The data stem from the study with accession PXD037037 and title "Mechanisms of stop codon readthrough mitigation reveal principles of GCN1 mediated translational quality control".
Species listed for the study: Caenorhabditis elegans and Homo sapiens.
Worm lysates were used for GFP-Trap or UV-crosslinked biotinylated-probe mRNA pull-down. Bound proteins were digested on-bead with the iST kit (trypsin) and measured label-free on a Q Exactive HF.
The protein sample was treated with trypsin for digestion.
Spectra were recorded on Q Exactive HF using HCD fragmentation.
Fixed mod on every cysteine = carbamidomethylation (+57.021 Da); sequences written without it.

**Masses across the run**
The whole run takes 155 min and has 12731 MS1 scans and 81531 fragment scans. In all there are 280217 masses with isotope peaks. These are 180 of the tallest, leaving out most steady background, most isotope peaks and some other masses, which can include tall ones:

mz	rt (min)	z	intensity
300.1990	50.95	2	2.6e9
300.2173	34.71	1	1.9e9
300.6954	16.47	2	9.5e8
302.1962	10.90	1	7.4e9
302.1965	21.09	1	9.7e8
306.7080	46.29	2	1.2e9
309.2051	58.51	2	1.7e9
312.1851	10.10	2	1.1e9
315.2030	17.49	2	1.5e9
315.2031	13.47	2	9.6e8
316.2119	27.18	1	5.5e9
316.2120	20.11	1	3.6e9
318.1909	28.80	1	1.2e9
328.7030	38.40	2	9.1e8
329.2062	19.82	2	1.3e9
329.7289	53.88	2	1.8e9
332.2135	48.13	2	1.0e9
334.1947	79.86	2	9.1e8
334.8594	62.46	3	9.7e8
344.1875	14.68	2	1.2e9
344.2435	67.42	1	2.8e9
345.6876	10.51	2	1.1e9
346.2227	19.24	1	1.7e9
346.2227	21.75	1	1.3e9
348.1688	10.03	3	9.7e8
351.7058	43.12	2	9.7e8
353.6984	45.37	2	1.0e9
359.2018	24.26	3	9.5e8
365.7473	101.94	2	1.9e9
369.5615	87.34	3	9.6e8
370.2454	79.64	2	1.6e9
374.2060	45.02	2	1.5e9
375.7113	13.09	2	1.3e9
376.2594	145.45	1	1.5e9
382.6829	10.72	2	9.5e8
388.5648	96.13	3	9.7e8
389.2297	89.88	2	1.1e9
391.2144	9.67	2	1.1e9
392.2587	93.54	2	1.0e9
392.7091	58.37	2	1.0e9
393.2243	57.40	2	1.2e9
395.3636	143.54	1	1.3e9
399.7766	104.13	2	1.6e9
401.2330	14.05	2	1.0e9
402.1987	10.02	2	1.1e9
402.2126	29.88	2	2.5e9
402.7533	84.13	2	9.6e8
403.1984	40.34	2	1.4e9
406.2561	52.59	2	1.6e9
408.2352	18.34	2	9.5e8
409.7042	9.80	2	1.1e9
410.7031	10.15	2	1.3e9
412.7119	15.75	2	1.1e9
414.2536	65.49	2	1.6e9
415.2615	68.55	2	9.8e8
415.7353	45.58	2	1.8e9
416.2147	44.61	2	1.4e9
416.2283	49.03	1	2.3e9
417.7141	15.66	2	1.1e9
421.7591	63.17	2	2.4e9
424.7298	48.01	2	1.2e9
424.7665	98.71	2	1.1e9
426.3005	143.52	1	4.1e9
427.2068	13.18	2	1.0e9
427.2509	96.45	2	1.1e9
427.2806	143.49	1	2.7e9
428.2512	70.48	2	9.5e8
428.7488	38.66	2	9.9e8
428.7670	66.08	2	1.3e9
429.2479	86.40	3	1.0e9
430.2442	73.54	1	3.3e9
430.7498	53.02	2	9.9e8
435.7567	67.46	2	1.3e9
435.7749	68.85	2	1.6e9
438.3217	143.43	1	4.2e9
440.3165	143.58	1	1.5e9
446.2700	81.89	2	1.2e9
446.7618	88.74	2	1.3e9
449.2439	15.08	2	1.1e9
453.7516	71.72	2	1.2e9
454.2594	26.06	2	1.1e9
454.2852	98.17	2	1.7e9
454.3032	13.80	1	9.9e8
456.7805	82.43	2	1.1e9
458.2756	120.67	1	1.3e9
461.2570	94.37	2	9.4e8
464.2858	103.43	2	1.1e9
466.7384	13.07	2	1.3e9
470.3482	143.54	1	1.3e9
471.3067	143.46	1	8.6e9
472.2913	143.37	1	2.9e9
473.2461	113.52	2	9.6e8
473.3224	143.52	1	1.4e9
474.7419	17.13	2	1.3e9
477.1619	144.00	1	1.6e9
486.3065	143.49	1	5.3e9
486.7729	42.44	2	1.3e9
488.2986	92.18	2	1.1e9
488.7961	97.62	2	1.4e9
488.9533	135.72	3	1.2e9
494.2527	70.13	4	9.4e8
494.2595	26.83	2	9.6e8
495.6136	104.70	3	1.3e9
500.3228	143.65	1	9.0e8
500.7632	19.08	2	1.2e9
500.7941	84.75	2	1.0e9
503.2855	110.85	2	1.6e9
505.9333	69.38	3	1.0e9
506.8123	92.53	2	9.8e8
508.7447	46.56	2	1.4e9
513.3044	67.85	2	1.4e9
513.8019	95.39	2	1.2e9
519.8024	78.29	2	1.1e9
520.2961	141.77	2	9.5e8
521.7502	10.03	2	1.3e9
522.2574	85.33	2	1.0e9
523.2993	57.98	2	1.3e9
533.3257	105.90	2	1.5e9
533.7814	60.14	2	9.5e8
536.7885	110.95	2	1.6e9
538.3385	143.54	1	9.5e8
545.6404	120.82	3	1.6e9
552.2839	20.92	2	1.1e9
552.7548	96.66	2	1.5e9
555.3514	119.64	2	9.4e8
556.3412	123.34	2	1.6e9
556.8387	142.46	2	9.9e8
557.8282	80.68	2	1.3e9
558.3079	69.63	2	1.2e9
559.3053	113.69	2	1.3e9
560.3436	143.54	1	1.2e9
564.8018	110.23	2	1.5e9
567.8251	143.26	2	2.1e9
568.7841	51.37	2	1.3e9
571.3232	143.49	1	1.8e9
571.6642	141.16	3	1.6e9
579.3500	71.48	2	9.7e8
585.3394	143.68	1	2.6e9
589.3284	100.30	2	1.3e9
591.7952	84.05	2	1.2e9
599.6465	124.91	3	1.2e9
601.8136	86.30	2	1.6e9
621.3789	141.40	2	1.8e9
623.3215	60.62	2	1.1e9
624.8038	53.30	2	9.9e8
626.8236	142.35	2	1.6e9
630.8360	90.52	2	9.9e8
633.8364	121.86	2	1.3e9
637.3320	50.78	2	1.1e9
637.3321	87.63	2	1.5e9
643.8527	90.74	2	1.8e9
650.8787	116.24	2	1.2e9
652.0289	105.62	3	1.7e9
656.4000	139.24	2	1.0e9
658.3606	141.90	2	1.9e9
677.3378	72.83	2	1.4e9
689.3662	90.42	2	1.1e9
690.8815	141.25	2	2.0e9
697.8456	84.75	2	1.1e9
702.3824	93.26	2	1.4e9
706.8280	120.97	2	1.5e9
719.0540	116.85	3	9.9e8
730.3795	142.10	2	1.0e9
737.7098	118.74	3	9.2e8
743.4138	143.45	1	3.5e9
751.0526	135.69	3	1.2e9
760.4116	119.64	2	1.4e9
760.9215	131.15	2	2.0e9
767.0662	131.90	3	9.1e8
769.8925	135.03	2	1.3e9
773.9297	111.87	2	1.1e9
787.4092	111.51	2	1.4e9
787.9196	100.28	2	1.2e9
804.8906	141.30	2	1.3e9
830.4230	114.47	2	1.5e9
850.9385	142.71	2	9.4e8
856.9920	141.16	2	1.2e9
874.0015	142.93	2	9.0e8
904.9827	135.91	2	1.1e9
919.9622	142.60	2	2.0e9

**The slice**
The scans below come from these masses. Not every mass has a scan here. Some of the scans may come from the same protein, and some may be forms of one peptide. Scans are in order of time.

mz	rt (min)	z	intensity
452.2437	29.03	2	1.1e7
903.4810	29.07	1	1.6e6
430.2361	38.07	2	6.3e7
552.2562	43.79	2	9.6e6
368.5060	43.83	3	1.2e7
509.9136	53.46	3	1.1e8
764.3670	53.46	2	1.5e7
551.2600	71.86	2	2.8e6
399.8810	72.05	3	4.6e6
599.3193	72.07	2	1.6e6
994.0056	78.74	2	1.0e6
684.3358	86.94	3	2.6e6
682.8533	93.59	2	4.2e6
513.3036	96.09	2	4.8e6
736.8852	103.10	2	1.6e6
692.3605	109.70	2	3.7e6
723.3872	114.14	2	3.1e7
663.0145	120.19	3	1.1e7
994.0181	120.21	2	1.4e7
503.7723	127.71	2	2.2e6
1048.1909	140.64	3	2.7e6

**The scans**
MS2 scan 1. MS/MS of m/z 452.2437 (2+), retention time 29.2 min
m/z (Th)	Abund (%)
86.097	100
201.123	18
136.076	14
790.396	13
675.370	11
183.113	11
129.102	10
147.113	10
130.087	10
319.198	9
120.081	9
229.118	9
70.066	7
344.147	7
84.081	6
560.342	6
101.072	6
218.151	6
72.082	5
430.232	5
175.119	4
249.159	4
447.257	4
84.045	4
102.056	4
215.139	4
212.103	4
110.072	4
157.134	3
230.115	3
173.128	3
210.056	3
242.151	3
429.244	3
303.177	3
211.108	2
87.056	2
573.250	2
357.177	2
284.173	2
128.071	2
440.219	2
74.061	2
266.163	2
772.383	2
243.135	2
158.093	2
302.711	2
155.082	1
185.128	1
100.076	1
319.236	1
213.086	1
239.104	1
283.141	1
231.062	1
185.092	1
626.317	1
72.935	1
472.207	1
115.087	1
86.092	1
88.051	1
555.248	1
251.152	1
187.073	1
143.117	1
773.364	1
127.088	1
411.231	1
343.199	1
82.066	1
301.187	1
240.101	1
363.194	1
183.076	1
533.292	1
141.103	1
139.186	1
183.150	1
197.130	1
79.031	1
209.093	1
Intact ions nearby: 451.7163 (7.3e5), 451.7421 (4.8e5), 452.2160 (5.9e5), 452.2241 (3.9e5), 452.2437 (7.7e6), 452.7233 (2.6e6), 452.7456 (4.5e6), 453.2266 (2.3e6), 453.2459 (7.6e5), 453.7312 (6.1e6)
Assignments:
m/z 86.097: imm(L/I)
m/z 201.123: a2
m/z 790.396: y7
m/z 675.370: y6
m/z 129.102: y1-H2O
m/z 147.113: y1
m/z 130.087: y1-NH3
m/z 319.198: y3
m/z 229.118: b2
m/z 344.147: b3
m/z 84.081: imm(K-NH3)
m/z 560.342: y5
m/z 101.072: imm(Q)
m/z 218.151: y2
m/z 430.232: y4-NH3
m/z 447.257: y4
m/z 84.045: imm(Q-NH3)
m/z 212.103: internal-QT-H2O
m/z 230.115: internal-QT
m/z 242.151: internal-IQ
m/z 429.244: y4-H2O
m/z 211.108: b2-H2O
m/z 357.177: internal-DIQ
m/z 74.061: imm(T)
m/z 772.383: y7-H2O
m/z 231.062: internal-DD
m/z 472.207: internal-DDIQ
m/z 773.364: y7-NH3
m/z 343.199: internal-IQT
m/z 301.187: y3-H2O
Matches:
1) LDDIQTAK | secure
Protein: Prostaglandin E synthase 2 (pges-2, Q21925)

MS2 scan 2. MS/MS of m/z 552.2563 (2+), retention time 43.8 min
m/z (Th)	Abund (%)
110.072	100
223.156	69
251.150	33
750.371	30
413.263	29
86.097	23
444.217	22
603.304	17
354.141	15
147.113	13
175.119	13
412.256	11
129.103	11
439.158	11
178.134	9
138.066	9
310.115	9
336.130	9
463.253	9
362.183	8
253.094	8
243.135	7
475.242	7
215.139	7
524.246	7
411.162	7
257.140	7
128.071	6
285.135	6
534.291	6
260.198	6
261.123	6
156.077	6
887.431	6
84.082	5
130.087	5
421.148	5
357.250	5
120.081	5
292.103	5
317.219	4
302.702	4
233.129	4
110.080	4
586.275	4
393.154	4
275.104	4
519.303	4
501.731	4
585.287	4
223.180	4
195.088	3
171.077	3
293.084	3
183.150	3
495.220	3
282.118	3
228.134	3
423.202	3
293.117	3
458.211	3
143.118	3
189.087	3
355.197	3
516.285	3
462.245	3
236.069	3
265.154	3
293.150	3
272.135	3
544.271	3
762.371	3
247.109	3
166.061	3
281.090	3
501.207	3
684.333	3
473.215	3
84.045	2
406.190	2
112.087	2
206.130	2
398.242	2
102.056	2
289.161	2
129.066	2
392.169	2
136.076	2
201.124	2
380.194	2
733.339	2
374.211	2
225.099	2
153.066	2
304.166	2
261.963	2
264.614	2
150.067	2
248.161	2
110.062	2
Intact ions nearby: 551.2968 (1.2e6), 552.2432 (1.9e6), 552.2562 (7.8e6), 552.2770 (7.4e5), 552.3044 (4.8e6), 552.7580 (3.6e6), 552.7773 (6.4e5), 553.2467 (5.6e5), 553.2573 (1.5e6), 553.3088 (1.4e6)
Assignments:
m/z 110.072: imm(H)
m/z 750.371: y5
m/z 444.217: y6^2+
m/z 603.304: y4
m/z 354.141: b3
m/z 175.119: y1
m/z 336.130: b3-H2O
m/z 475.242: y3
m/z 887.431: y6
m/z 120.081: imm(F)
m/z 586.275: y4-NH3
m/z 501.731: y7^2+
m/z 585.287: y4-H2O
m/z 458.211: y3-NH3
m/z 189.087: a2
m/z 272.135: y2-NH3
m/z 501.207: b4
m/z 473.215: a4
m/z 84.045: imm(Q-NH3)
m/z 112.087: imm(R-NH3)
m/z 289.161: y2
m/z 733.339: y5-NH3
Matches:
1) TDHFQWNR | secure
Protein: NADH dehydrogenase [ubiquinone] iron-sulfur protein 5 (nduf-5, Q9N3D9)

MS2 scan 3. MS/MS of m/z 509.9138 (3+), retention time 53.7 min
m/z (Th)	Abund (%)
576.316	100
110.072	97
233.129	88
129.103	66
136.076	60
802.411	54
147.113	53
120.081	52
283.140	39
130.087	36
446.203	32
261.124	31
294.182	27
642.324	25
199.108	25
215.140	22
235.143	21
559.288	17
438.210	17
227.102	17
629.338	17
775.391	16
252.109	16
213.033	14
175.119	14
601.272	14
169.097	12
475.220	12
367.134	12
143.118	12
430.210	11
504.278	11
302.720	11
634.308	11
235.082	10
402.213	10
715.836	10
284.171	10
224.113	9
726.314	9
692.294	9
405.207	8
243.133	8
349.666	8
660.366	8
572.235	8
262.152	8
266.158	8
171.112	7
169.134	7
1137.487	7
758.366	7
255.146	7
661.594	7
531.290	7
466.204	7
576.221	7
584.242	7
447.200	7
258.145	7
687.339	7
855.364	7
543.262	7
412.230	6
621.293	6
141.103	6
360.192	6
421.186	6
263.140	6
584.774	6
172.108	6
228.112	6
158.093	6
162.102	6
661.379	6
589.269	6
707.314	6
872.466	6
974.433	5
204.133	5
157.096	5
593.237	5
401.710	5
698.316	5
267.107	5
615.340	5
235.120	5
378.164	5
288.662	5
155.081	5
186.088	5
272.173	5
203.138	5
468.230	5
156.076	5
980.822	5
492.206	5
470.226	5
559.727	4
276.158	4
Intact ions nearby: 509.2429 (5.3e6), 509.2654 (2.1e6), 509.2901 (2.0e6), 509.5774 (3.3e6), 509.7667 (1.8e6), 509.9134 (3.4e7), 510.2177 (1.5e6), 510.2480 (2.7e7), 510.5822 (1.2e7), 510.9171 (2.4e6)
Assignments:
m/z 576.316: y5
m/z 110.072: imm(H)
m/z 233.129: a2
m/z 129.103: y1-H2O
m/z 136.076: imm(Y)
m/z 802.411: y7
m/z 147.113: y1
m/z 120.081: imm(F)
m/z 283.140: internal-PGQ
m/z 130.087: y1-NH3
m/z 261.124: b2
m/z 294.182: y2
m/z 199.108: internal-PE-CO
m/z 235.143: internal-YV-CO
m/z 559.288: y5-NH3
m/z 227.102: internal-PE
m/z 252.109: internal-NH
m/z 475.220: b4
m/z 367.134: internal-DNH
m/z 430.210: internal-PGQF
m/z 634.308: y11^2+
m/z 715.836: y12^2+
m/z 224.113: internal-NH-CO
m/z 572.235: b5-NH3
m/z 466.204: internal-VDNH
m/z 360.192: b3
m/z 263.140: internal-YV
m/z 584.774: y10^2+
m/z 158.093: internal-GQ-CO
m/z 589.269: b5
m/z 401.710: y7^2+
m/z 235.120: internal-HP
m/z 378.164: internal-YVD
m/z 288.662: y5^2+
m/z 155.081: internal-PG
m/z 186.088: internal-GQ
Matches:
1) PYVDNHPEPGQFK | secure
Protein: NADH dehydrogenase [ubiquinone] iron-sulfur protein 5 (nduf-5, Q9N3D9)

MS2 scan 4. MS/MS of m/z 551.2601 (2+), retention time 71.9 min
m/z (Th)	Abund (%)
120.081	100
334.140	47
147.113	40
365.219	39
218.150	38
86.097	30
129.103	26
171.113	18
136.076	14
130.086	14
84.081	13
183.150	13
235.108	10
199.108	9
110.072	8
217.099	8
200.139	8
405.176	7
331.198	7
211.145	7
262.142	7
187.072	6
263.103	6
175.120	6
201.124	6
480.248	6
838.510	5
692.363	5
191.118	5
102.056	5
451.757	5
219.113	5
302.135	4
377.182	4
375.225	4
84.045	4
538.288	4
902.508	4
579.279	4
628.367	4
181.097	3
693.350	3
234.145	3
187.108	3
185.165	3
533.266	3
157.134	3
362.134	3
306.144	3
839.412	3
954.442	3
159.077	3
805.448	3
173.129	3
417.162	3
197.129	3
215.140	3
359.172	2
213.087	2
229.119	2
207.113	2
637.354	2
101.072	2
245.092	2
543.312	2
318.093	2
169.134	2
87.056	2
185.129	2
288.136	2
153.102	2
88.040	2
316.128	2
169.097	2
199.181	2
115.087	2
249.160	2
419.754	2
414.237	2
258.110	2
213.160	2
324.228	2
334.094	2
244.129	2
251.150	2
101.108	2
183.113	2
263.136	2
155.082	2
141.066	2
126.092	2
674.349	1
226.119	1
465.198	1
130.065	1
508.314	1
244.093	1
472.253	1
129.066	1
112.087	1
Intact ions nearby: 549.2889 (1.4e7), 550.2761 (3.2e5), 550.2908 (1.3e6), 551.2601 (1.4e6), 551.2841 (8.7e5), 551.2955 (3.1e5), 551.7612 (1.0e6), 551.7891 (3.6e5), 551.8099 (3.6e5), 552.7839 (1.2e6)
Assignments:
m/z 120.081: imm(F)
m/z 147.113: y1
m/z 86.097: imm(L/I)
m/z 129.103: y1-H2O
m/z 136.076: imm(Y)
m/z 130.086: y1-NH3
m/z 84.081: imm(K-NH3)
m/z 235.108: a2
m/z 262.142: y2
m/z 263.103: b2
m/z 302.135: internal-SDV
m/z 375.225: y3
m/z 538.288: y4
m/z 839.412: y7
m/z 954.442: y8
m/z 417.162: internal-DSDV
m/z 637.354: y5
m/z 245.092: b2-H2O
m/z 318.093: internal-DSD
m/z 88.040: imm(D)
m/z 244.129: y2-H2O
m/z 101.108: imm(K)
m/z 465.198: internal-SDVY
Matches:
1) FDSDVYIDK | secure
Protein: Glycoside hydrolase family 31 N-terminal domain-containing protein (aagr-4, O17352)

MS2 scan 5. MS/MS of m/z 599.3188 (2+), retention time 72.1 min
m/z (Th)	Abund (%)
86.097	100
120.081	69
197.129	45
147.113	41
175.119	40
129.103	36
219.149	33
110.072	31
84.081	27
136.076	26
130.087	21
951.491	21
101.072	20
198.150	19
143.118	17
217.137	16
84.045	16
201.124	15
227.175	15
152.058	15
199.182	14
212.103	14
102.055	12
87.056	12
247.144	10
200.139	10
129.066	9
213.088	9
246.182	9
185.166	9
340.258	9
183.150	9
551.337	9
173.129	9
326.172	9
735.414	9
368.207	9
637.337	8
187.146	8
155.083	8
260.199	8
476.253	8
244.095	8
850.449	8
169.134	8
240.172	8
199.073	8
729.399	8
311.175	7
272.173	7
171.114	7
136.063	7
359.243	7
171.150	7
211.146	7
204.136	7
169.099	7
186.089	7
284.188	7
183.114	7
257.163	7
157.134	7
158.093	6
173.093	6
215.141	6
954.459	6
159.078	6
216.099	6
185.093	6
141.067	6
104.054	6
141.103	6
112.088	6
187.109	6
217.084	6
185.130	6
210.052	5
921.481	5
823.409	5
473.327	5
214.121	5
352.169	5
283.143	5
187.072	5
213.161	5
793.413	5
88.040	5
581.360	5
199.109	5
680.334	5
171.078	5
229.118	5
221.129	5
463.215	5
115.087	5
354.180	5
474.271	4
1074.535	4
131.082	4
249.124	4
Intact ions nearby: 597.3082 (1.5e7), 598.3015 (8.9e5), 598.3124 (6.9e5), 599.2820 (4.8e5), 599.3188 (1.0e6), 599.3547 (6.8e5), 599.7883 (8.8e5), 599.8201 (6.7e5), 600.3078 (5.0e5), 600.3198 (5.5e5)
Assignments:
m/z 120.081: imm(F)
m/z 147.113: y1
m/z 129.103: y1-H2O
m/z 219.149: a2
m/z 84.081: imm(K-NH3)
m/z 130.087: y1-NH3
m/z 951.491: y8
m/z 247.144: b2
m/z 735.414: y6
m/z 368.207: y6^2+
m/z 476.253: y8^2+
m/z 850.449: y7
m/z 112.088: imm(R-NH3)
m/z 473.327: y4
m/z 88.040: imm(D)
m/z 463.215: b4
Matches:
1) VFTDFDAVRK | probable
Protein: Dynamin-1-like protein drp-1 (drp-1, Q8WQC9)

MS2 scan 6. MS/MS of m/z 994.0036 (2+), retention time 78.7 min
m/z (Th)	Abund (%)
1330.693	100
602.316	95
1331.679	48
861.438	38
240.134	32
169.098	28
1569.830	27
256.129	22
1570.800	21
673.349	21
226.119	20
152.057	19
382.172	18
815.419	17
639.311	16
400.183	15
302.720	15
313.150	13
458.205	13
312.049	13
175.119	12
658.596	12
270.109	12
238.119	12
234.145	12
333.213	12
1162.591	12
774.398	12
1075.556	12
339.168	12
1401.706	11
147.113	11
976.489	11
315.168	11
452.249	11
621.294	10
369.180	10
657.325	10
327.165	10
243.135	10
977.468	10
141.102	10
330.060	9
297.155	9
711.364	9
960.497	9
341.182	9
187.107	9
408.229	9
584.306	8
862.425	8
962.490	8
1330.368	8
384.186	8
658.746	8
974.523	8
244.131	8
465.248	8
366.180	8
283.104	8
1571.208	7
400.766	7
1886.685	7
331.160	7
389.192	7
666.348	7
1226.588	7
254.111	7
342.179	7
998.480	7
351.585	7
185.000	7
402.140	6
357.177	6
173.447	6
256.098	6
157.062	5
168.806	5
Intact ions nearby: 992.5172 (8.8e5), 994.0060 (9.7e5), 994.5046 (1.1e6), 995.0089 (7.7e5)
Assignments:
m/z 1330.693: y14
m/z 602.316: y6
m/z 861.438: y9
m/z 240.134: internal-PAA
m/z 169.098: internal-PA
m/z 1569.830: y17
m/z 256.129: internal-SPA
m/z 673.349: y7
m/z 226.119: b3-H2O
m/z 639.311: b8-H2O
m/z 400.183: b5-H2O
m/z 313.150: b4-H2O
m/z 270.109: internal-PGD
m/z 238.119: internal-SPA-H2O
m/z 234.145: y2
m/z 333.213: y3
m/z 1162.591: y12
m/z 774.398: y8
m/z 1075.556: y11
m/z 1401.706: y15
m/z 147.113: y1
m/z 369.180: internal-PGDV
m/z 657.325: b8
m/z 327.165: internal-SPAA
m/z 141.102: internal-PA-CO
m/z 187.107: internal-SV
m/z 584.306: y6-H2O
m/z 974.523: y10
m/z 244.131: b3
m/z 331.160: b4
m/z 357.177: internal-PAST
Matches:
1) GSVSSPAAPASTISTAPGDVSK | secure
Protein: Lipoprotein (CELE_F30A10.12, Q7YTP2)

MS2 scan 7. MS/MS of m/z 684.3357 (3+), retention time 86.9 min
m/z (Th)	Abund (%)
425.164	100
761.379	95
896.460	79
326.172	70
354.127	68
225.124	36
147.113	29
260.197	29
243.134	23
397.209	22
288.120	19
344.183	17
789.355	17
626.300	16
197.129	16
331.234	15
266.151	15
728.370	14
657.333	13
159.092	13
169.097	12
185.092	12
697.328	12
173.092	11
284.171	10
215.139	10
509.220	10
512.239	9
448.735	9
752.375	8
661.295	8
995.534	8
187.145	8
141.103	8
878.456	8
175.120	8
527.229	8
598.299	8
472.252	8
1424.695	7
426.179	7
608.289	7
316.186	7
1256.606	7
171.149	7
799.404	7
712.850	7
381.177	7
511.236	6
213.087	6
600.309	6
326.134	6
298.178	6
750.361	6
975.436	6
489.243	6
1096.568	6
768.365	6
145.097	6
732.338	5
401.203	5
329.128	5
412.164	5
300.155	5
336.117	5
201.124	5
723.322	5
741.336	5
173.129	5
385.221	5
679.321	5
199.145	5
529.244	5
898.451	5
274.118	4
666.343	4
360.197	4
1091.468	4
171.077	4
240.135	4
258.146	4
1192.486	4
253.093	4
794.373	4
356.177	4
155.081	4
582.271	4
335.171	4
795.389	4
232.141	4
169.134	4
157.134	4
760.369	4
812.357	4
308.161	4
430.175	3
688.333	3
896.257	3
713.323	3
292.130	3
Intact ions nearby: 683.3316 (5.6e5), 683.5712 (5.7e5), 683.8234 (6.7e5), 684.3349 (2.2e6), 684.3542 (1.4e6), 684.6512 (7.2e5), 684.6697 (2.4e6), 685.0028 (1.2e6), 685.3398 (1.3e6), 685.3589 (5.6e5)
Assignments:
m/z 761.379: y16^2+
m/z 896.460: y10
m/z 326.172: b3-H2O
m/z 225.124: b2-H2O
m/z 147.113: y1
m/z 243.134: b2
m/z 397.209: b4-H2O
m/z 288.120: internal-TAD
m/z 344.183: b3
m/z 626.300: internal-PPACTV
m/z 197.129: internal-VP
m/z 266.151: internal-PPA
m/z 728.370: y8
m/z 657.333: y7
m/z 169.097: internal-PA
m/z 185.092: internal-DP-CO
m/z 173.092: internal-TA
m/z 284.171: y2
m/z 215.139: a2
m/z 512.239: b5-H2O
m/z 448.735: y10^2+
m/z 752.375: y16-H2O^2+
m/z 995.534: y11
m/z 141.103: internal-PA-CO
m/z 878.456: y10-H2O
m/z 527.229: internal-PPACT
m/z 472.252: y4
m/z 1424.695: y15
m/z 426.179: internal-PPAC
m/z 316.186: a3
m/z 1256.606: y13
m/z 799.404: y9
m/z 712.850: y15^2+
m/z 381.177: internal-ADPP
m/z 213.087: internal-DP
m/z 600.309: y6
m/z 298.178: internal-TVP
m/z 1096.568: y12
m/z 145.097: internal-TA-CO
m/z 401.203: internal-LTAD
m/z 329.128: internal-PAC
m/z 201.124: internal-TV
m/z 173.129: internal-TV-CO
m/z 385.221: y3
m/z 529.244: internal-PACTV
m/z 240.135: internal-PAA
m/z 356.177: y8-NH3^2+
m/z 155.081: internal-TA-H2O
m/z 795.389: b8
m/z 169.134: internal-VP-CO
m/z 430.175: internal-PACT
Matches:
1) [Acetyl]-SLTADPPACTVPAAGGASTHK | secure
Protein: MSP domain-containing protein (msd-2, G5EEJ7)
Looks chimeric with: VVGCSSAVVTNWGNEEQGR, 3+, precursor 683.66. Ions: y1 175.120, b2 199.145, y2 232.141, y3 360.197, y4 489.243, b7 661.295, b8 760.369, y7 789.355

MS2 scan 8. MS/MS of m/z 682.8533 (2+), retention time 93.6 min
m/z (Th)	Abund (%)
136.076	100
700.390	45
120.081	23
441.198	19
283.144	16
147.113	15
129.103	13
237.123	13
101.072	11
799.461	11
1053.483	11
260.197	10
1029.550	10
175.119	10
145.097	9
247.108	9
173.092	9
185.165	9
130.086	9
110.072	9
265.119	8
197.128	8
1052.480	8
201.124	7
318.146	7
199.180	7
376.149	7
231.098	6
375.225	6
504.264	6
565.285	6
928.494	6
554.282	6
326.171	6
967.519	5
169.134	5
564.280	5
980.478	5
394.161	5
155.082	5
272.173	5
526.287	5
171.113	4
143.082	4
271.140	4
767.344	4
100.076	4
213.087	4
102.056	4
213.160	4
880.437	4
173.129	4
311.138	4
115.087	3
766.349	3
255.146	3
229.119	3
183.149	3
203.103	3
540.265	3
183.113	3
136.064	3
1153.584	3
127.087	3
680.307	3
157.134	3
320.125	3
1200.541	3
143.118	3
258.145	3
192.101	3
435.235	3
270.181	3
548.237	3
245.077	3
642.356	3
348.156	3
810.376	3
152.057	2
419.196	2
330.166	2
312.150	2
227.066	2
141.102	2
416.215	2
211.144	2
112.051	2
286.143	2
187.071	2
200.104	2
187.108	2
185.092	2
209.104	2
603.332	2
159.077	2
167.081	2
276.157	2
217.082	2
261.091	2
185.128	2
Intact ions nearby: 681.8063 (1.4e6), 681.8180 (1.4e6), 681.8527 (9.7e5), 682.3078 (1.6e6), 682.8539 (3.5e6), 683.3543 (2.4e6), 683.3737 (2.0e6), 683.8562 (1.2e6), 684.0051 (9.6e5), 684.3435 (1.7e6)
Assignments:
m/z 136.076: imm(Y)
m/z 700.390: y6
m/z 441.198: internal-PVED
m/z 147.113: y1
m/z 129.103: y1-H2O
m/z 799.461: y7
m/z 260.197: y2
m/z 1029.550: y9
m/z 145.097: a2
m/z 173.092: b2
m/z 130.086: y1-NH3
m/z 318.146: b3-H2O
m/z 376.149: internal-YTE-H2O
m/z 375.225: y3
m/z 504.264: y4
m/z 928.494: y8
m/z 554.282: internal-PVEDL
m/z 326.171: internal-EVP
m/z 394.161: internal-YTE
m/z 155.082: b2-H2O
m/z 102.056: imm(E)
m/z 548.237: b5-H2O
m/z 419.196: b4-H2O
m/z 330.166: internal-TEV
m/z 603.332: y5
Matches:
1) ATYTEVPVEDLK | secure
Protein: Major facilitator superfamily (MFS) profile domain-containing protein (C35A5.3, Q18472)

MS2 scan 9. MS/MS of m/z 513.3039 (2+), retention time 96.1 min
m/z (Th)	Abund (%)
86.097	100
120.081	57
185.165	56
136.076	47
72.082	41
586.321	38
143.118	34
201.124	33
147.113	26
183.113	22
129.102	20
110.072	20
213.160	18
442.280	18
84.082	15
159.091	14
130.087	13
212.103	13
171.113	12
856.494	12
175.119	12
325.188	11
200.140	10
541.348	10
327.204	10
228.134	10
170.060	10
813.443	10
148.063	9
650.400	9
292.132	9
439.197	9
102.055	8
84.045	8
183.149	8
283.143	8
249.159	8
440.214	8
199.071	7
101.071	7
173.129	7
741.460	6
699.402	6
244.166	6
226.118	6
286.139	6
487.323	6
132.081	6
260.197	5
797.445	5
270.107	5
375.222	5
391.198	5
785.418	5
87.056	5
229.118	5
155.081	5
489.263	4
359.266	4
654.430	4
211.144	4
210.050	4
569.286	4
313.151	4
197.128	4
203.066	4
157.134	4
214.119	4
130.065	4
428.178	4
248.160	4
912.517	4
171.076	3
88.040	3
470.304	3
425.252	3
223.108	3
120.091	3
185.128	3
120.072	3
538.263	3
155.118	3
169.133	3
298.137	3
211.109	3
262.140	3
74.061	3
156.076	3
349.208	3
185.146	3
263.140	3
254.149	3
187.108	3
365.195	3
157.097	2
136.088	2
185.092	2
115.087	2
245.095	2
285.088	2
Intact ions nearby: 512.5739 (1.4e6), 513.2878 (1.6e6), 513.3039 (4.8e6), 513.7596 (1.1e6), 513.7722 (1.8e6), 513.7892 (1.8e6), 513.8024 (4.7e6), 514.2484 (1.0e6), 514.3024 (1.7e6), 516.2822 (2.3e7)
Assignments:
m/z 86.097: imm(L/I)
m/z 185.165: a2
m/z 72.082: imm(V)
m/z 586.321: y5
m/z 147.113: y1
m/z 129.102: y1-H2O
m/z 213.160: b2
m/z 84.082: imm(K-NH3)
m/z 130.087: y1-NH3
m/z 325.188: internal-NLP
m/z 327.204: b3
m/z 813.443: y7
m/z 440.214: internal-PNLD
m/z 699.402: y6
m/z 375.222: y3
m/z 87.056: imm(N)
m/z 489.263: y4
m/z 569.286: y5-NH3
m/z 912.517: y8
m/z 88.040: imm(D)
m/z 262.140: y2
Matches:
1) LVNLPNLDK | secure
Protein: Putative RNA polymerase II subunit B1 CTD phosphatase rpap-2 (rpap-2, P30641)
Looks chimeric with: AVDSLVPIGR, 2+, precursor 513.80. Ions: b2 171.113, y1 175.119, b3 286.139, y4 442.280, y5 541.348, y6 654.430, y7 741.460, y8 856.494

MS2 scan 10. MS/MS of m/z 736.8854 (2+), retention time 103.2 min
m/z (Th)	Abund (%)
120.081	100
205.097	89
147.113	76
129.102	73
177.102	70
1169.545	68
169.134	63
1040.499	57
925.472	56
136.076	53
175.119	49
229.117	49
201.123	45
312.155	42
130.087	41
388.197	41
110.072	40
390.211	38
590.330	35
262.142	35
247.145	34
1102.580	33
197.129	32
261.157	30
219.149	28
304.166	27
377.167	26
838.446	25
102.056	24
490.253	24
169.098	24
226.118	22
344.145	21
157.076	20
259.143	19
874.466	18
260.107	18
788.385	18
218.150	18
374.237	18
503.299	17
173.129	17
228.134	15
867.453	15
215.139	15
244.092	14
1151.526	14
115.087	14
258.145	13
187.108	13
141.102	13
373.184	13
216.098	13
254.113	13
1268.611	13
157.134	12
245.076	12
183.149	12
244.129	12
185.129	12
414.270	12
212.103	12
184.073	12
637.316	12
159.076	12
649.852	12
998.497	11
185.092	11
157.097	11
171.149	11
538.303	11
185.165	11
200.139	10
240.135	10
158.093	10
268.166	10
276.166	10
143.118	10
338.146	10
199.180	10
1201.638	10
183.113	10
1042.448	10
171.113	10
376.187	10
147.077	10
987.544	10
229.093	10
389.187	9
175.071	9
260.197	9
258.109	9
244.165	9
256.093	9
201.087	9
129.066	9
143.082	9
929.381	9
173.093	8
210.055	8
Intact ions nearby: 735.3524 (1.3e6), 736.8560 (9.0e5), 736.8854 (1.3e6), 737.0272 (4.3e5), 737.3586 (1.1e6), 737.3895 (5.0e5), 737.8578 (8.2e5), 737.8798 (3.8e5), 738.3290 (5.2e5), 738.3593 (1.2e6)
Assignments:
m/z 147.113: y1
m/z 129.102: y1-H2O
m/z 130.087: y1-NH3
m/z 1102.580: y10
m/z 261.157: y2
m/z 874.466: y8
m/z 374.237: y3
m/z 254.113: b3-H2O
m/z 244.129: a3
m/z 649.852: y12^2+
m/z 1201.638: y11
m/z 147.077: a2
m/z 987.544: y9
m/z 175.071: b2
Matches:
1) SSPVDLSNDALLNK | probable
Protein: T-complex protein 1 subunit delta (cct-4, P47208)

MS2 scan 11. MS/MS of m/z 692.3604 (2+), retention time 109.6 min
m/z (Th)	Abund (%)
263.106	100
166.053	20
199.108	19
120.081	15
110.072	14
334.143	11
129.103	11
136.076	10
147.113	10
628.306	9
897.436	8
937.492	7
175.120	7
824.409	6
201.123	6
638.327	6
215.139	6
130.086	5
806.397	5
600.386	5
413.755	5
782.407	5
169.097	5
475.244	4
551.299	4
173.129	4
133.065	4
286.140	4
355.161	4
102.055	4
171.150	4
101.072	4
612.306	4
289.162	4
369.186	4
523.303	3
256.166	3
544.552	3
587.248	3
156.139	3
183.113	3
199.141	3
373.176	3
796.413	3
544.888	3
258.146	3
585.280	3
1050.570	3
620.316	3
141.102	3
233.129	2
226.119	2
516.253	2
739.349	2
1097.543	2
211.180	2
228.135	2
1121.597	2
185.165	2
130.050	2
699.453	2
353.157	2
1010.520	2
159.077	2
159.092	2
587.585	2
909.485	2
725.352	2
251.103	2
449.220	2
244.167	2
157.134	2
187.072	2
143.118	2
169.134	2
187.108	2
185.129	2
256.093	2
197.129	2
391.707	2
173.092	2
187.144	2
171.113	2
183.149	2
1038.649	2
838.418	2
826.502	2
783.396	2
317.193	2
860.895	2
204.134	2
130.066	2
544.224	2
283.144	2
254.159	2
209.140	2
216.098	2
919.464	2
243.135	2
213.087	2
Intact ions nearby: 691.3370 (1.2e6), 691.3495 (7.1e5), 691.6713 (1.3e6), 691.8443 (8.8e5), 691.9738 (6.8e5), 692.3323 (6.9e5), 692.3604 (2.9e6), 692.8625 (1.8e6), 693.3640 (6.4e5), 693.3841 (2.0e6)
Assignments:
m/z 263.106: y2
m/z 166.053: y1
m/z 199.108: y2-CH4SO
m/z 110.072: imm(H)
m/z 334.143: y3
m/z 937.492: b8
m/z 824.409: b7
m/z 638.327: b6
m/z 806.397: b7-H2O
m/z 551.299: b5
m/z 102.055: y1-CH4SO
m/z 171.150: a2
m/z 101.072: imm(Q)
m/z 523.303: a5
m/z 199.141: b2
m/z 796.413: a7
m/z 1050.570: b9
m/z 620.316: b6-H2O
m/z 1121.597: b10
m/z 353.157: internal-SQH
m/z 159.092: imm(W)
m/z 919.464: b8-H2O
Matches:
1) VVSQHSWLLAPM[Oxidation] | probable
Protein: T-complex protein 1 subunit delta (cct-4, P47208)

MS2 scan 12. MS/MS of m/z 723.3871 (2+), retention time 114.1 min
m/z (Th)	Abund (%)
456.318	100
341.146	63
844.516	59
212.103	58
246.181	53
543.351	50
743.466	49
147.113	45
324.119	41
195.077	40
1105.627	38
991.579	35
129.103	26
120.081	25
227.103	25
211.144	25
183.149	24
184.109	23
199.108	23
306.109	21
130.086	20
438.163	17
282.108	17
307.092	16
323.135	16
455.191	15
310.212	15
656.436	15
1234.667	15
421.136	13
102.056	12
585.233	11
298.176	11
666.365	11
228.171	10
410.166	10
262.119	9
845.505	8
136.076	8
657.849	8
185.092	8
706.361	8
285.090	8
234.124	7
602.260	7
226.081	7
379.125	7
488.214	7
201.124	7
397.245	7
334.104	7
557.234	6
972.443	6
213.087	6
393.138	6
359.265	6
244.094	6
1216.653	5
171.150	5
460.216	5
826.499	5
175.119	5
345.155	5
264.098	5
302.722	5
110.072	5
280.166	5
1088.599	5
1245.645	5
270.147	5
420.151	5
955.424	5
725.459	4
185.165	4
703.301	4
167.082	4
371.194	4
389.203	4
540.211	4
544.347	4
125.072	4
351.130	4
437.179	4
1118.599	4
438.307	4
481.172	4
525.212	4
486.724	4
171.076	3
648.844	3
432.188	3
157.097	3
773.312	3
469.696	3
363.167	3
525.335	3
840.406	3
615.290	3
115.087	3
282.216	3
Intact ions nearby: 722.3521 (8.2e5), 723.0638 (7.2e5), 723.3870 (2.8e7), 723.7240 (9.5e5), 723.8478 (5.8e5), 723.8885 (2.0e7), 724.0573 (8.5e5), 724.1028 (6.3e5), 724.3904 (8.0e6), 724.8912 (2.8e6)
Assignments:
m/z 456.318: y4
m/z 341.146: b3
m/z 844.516: y8
m/z 212.103: b2
m/z 246.181: y2
m/z 543.351: y5
m/z 743.466: y7
m/z 147.113: y1
m/z 324.119: b3-NH3
m/z 195.077: b2-NH3
m/z 1105.627: y10
m/z 991.579: y9
m/z 129.103: y1-H2O
m/z 120.081: imm(F)
m/z 227.103: internal-PE
m/z 211.144: internal-PI
m/z 183.149: internal-PI-CO
m/z 184.109: a2
m/z 199.108: internal-PE-CO
m/z 130.086: y1-NH3
m/z 438.163: b4-NH3
m/z 323.135: b3-H2O
m/z 455.191: b4
m/z 310.212: internal-PIV
m/z 656.436: y6
m/z 1234.667: y11
m/z 102.056: imm(E)
m/z 585.233: b5-NH3
m/z 298.176: internal-LSP
m/z 666.365: y12^2+
m/z 228.171: y2-H2O
m/z 262.119: internal-NF
m/z 657.849: y12-NH3^2+
m/z 185.092: internal-SP
m/z 234.124: internal-NF-CO
m/z 602.260: b5
m/z 226.081: internal-EN-H2O
m/z 488.214: internal-PENF
m/z 201.124: internal-SL
m/z 397.245: internal-SPIV
m/z 972.443: b9-H2O
m/z 359.265: y3
m/z 244.094: internal-EN
m/z 1216.653: y11-H2O
m/z 826.499: y8-H2O
m/z 345.155: internal-NFT-H2O
m/z 280.166: internal-LSP-H2O
m/z 1088.599: y10-NH3
m/z 725.459: y7-H2O
m/z 703.301: b6
m/z 167.082: internal-SP-H2O
m/z 389.203: internal-TSLS
m/z 437.179: b4-H2O
m/z 438.307: y4-H2O
m/z 157.097: internal-SP-CO
m/z 773.312: b7-NH3
m/z 363.167: internal-NFT
m/z 525.335: y5-H2O
Matches:
1) NPENFTSLSPIVK | secure
Protein: NADH dehydrogenase [ubiquinone] iron-sulfur protein 5 (nduf-5, Q9N3D9)

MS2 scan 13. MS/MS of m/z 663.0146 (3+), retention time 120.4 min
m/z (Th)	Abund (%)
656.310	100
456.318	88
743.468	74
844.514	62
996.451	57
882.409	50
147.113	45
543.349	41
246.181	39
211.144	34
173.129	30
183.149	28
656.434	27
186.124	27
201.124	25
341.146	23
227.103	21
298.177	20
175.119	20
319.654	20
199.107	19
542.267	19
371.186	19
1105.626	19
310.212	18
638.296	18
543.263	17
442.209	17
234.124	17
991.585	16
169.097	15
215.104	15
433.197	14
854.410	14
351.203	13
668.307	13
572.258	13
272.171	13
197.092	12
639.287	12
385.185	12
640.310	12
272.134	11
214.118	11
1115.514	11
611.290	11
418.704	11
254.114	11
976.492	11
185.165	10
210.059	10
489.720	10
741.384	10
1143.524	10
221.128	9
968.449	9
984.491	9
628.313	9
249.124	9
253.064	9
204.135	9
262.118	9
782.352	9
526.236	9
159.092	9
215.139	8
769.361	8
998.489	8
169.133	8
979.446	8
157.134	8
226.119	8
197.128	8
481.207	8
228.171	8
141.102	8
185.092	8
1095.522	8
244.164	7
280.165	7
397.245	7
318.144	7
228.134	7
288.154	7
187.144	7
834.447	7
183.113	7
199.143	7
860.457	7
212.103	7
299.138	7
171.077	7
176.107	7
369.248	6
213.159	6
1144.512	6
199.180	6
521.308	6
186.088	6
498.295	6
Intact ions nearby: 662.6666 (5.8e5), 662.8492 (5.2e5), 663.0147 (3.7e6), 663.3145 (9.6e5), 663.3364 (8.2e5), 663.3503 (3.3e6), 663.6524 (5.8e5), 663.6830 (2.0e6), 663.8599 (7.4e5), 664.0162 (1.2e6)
Against scan 12, the neutral mass is about 541.26 Da heavier. Shared peaks include that scan's y2, y4, y5, y6, y7, y8, y9 and y10. Moved by the same mass: that scan's b3 to 882.409 (b8 here), b4 to 996.451 (b9 here), b5 to 1143.524 (b10 here).
Assignments:
m/z 656.310: b6
m/z 456.318: y4
m/z 743.468: y7
m/z 844.514: y8
m/z 996.451: b9
m/z 882.409: b8
m/z 147.113: y1
m/z 543.349: y5
m/z 246.181: y2
m/z 211.144: internal-PI
m/z 173.129: internal-SL-CO
m/z 183.149: internal-PI-CO
m/z 656.434: y6
m/z 201.124: internal-SL
m/z 341.146: internal-NPE
m/z 227.103: internal-PE
m/z 298.177: internal-LSP
m/z 319.654: b6-H2O^2+
m/z 199.107: internal-PE-CO
m/z 542.267: b5
m/z 1105.626: y10
m/z 310.212: internal-PIV
m/z 638.296: b6-H2O
m/z 234.124: internal-NF-CO
m/z 991.585: y9
m/z 215.104: b2
m/z 433.197: b8-NH3^2+
m/z 854.410: a8
m/z 572.258: b10^2+
m/z 197.092: b2-H2O
m/z 639.287: b6-NH3
m/z 254.114: b3-H2O
m/z 185.165: internal-IV-CO
m/z 489.720: b9-H2O^2+
m/z 1143.524: b10
m/z 221.128: internal-FT-CO
m/z 968.449: a9
m/z 628.313: a6
m/z 249.124: internal-FT
m/z 262.118: internal-NF
m/z 228.171: y2-H2O
m/z 185.092: internal-SP
m/z 280.165: internal-LSP-H2O
m/z 397.245: internal-SPIV
m/z 288.154: internal-SLS
m/z 183.113: internal-SL-H2O
m/z 212.103: internal-NP
m/z 213.159: internal-IV
Matches:
1) [Acetyl]-ATGNRNPENFTSLSPIVK | secure
Protein: NADH dehydrogenase [ubiquinone] iron-sulfur protein 5 (nduf-5, Q9N3D9)

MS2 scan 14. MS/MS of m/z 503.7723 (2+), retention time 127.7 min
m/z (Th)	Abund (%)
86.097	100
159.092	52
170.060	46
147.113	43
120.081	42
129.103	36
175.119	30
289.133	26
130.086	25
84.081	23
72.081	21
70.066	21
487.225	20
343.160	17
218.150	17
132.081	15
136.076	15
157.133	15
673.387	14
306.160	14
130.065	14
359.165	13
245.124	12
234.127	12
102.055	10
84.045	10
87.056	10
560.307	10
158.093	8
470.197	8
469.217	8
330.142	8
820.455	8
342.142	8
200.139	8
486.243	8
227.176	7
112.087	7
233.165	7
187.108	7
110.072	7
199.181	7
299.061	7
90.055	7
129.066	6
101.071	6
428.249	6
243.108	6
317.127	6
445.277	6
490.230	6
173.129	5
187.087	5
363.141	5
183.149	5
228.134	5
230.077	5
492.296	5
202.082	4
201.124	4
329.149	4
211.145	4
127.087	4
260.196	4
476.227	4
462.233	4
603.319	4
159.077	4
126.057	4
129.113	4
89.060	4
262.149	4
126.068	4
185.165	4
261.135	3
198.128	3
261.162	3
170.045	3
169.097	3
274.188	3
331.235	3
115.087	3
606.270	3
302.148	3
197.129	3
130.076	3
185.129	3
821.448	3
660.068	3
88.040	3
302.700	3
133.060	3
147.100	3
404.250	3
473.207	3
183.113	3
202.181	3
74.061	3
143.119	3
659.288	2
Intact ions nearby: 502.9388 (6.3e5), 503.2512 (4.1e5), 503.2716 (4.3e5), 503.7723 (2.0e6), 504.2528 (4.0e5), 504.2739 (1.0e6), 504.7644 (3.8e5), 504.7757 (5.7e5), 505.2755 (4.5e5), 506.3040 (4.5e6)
Assignments:
m/z 86.097: imm(L/I)
m/z 159.092: imm(W)
m/z 147.113: y1
m/z 120.081: imm(F)
m/z 129.103: y1-H2O
m/z 130.086: y1-NH3
m/z 84.081: imm(K-NH3)
m/z 343.160: internal-LDN
m/z 218.150: y2
m/z 673.387: y6
m/z 306.160: a2
m/z 87.056: imm(N)
m/z 560.307: y5
m/z 820.455: y7
m/z 200.139: y2-H2O
m/z 428.249: y4-NH3
m/z 445.277: y4
m/z 490.230: internal-FLDN
m/z 201.124: y2-NH3
m/z 331.235: y3
m/z 88.040: imm(D)
m/z 659.288: b5-NH3
Matches:
1) WFLDNIAK | secure
Protein: Probable N-acetylgalactosaminyltransferase 9 (gly-9, Q9U2C4)

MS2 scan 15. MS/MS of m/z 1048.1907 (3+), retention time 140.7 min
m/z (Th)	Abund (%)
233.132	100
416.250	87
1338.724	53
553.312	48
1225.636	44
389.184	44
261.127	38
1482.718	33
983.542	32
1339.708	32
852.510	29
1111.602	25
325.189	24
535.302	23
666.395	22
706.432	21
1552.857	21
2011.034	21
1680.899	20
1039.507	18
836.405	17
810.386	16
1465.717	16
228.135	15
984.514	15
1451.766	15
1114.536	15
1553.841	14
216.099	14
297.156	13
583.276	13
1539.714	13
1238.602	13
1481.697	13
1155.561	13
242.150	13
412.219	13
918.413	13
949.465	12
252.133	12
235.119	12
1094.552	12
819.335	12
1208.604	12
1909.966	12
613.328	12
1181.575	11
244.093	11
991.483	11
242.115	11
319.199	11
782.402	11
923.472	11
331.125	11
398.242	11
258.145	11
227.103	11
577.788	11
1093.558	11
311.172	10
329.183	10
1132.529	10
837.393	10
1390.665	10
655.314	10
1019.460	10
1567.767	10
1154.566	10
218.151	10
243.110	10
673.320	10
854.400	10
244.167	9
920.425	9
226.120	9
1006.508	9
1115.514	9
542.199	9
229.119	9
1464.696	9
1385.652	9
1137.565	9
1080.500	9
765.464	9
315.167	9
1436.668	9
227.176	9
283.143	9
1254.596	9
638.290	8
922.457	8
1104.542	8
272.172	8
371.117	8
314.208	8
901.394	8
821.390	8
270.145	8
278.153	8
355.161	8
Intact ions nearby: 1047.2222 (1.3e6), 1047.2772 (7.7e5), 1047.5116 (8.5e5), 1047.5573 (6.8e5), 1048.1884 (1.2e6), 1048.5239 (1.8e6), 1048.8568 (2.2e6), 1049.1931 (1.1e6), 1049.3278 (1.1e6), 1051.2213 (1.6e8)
Assignments:
m/z 233.132: a2
m/z 416.250: y4
m/z 1338.724: y12
m/z 553.312: y5
m/z 1225.636: y11
m/z 389.184: b3
m/z 261.127: b2
m/z 983.542: y9
m/z 852.510: y8
m/z 1111.602: y10
m/z 325.189: y6-NH3^2+
m/z 535.302: y5-H2O
m/z 666.395: y6
m/z 1552.857: y14
m/z 2011.034: y19
m/z 1680.899: y16
m/z 228.135: internal-LN
m/z 1114.536: b11-H2O
m/z 216.099: internal-QS
m/z 242.150: internal-IQ
m/z 412.219: b4-CH4SO
m/z 918.413: b9
m/z 252.133: internal-PTA-H2O
m/z 235.119: internal-HP
m/z 1094.552: y10-NH3
m/z 819.335: b8
m/z 1208.604: y11-NH3
m/z 1909.966: y18
m/z 613.328: y11^2+
m/z 244.093: internal-DGA
m/z 319.199: y3
m/z 331.125: internal-TND
m/z 398.242: y4-H2O
m/z 311.172: internal-IQS-H2O
m/z 329.183: internal-IQS
m/z 1132.529: b11
m/z 1019.460: b10
m/z 218.151: y2
m/z 243.110: internal-NQ
m/z 854.400: b9-CH4SO
m/z 1115.514: b11-NH3
m/z 765.464: y7
m/z 227.176: internal-IL
m/z 1104.542: a11
m/z 314.208: internal-VTI
m/z 270.145: internal-PTA
Matches:
1) M[Oxidation]IQSGNGDVTITNDGATILNQMSVIHPTAK | secure
Protein: T-complex protein 1 subunit delta (cct-4, P47208)

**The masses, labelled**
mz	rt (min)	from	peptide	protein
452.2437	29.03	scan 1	LDDIQTAK	pges-2
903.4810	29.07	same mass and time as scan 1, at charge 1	LDDIQTAK	pges-2
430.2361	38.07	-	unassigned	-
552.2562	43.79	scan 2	TDHFQWNR	nduf-5
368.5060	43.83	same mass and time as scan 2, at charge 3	TDHFQWNR	nduf-5
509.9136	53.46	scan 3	PYVDNHPEPGQFK	nduf-5
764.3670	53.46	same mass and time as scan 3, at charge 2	PYVDNHPEPGQFK	nduf-5
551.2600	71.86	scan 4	FDSDVYIDK	aagr-4
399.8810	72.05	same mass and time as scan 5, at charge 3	VFTDFDAVRK	drp-1
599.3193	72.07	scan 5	VFTDFDAVRK	drp-1
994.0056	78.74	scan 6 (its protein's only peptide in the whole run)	GSVSSPAAPASTISTAPGDVSK	Lipoprotein (Q7YTP2) (rests on one peptide)
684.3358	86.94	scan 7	[Acetyl]-SLTADPPACTVPAAGGASTHK	msd-2
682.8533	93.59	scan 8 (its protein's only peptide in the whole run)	ATYTEVPVEDLK	C35A5.3 (rests on one peptide)
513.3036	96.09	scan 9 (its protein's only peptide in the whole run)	LVNLPNLDK	rpap-2 (rests on one peptide)
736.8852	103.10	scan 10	SSPVDLSNDALLNK	cct-4
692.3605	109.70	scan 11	VVSQHSWLLAPM[Oxidation]	cct-4
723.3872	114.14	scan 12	NPENFTSLSPIVK	nduf-5
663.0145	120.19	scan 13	[Acetyl]-ATGNRNPENFTSLSPIVK	nduf-5
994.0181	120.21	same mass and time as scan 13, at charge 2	[Acetyl]-ATGNRNPENFTSLSPIVK	nduf-5
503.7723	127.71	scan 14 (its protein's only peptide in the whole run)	WFLDNIAK	gly-9 (rests on one peptide)
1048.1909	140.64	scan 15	M[Oxidation]IQSGNGDVTITNDGATILNQMSVIHPTAK	cct-4

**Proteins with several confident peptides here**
- Scans 2, 3, 12 and 13: 4 peptides of NADH dehydrogenase [ubiquinone] iron-sulfur protein 5 (nduf-5, Q9N3D9). These scans cover residues 2-19 and 99-119 of its 121 residues.
- Scans 10, 11 and 15: 3 peptides of T-complex protein 1 subunit delta (cct-4, P47208). These scans cover residues 59-88, 151-164 and 174-185 of its 540 residues.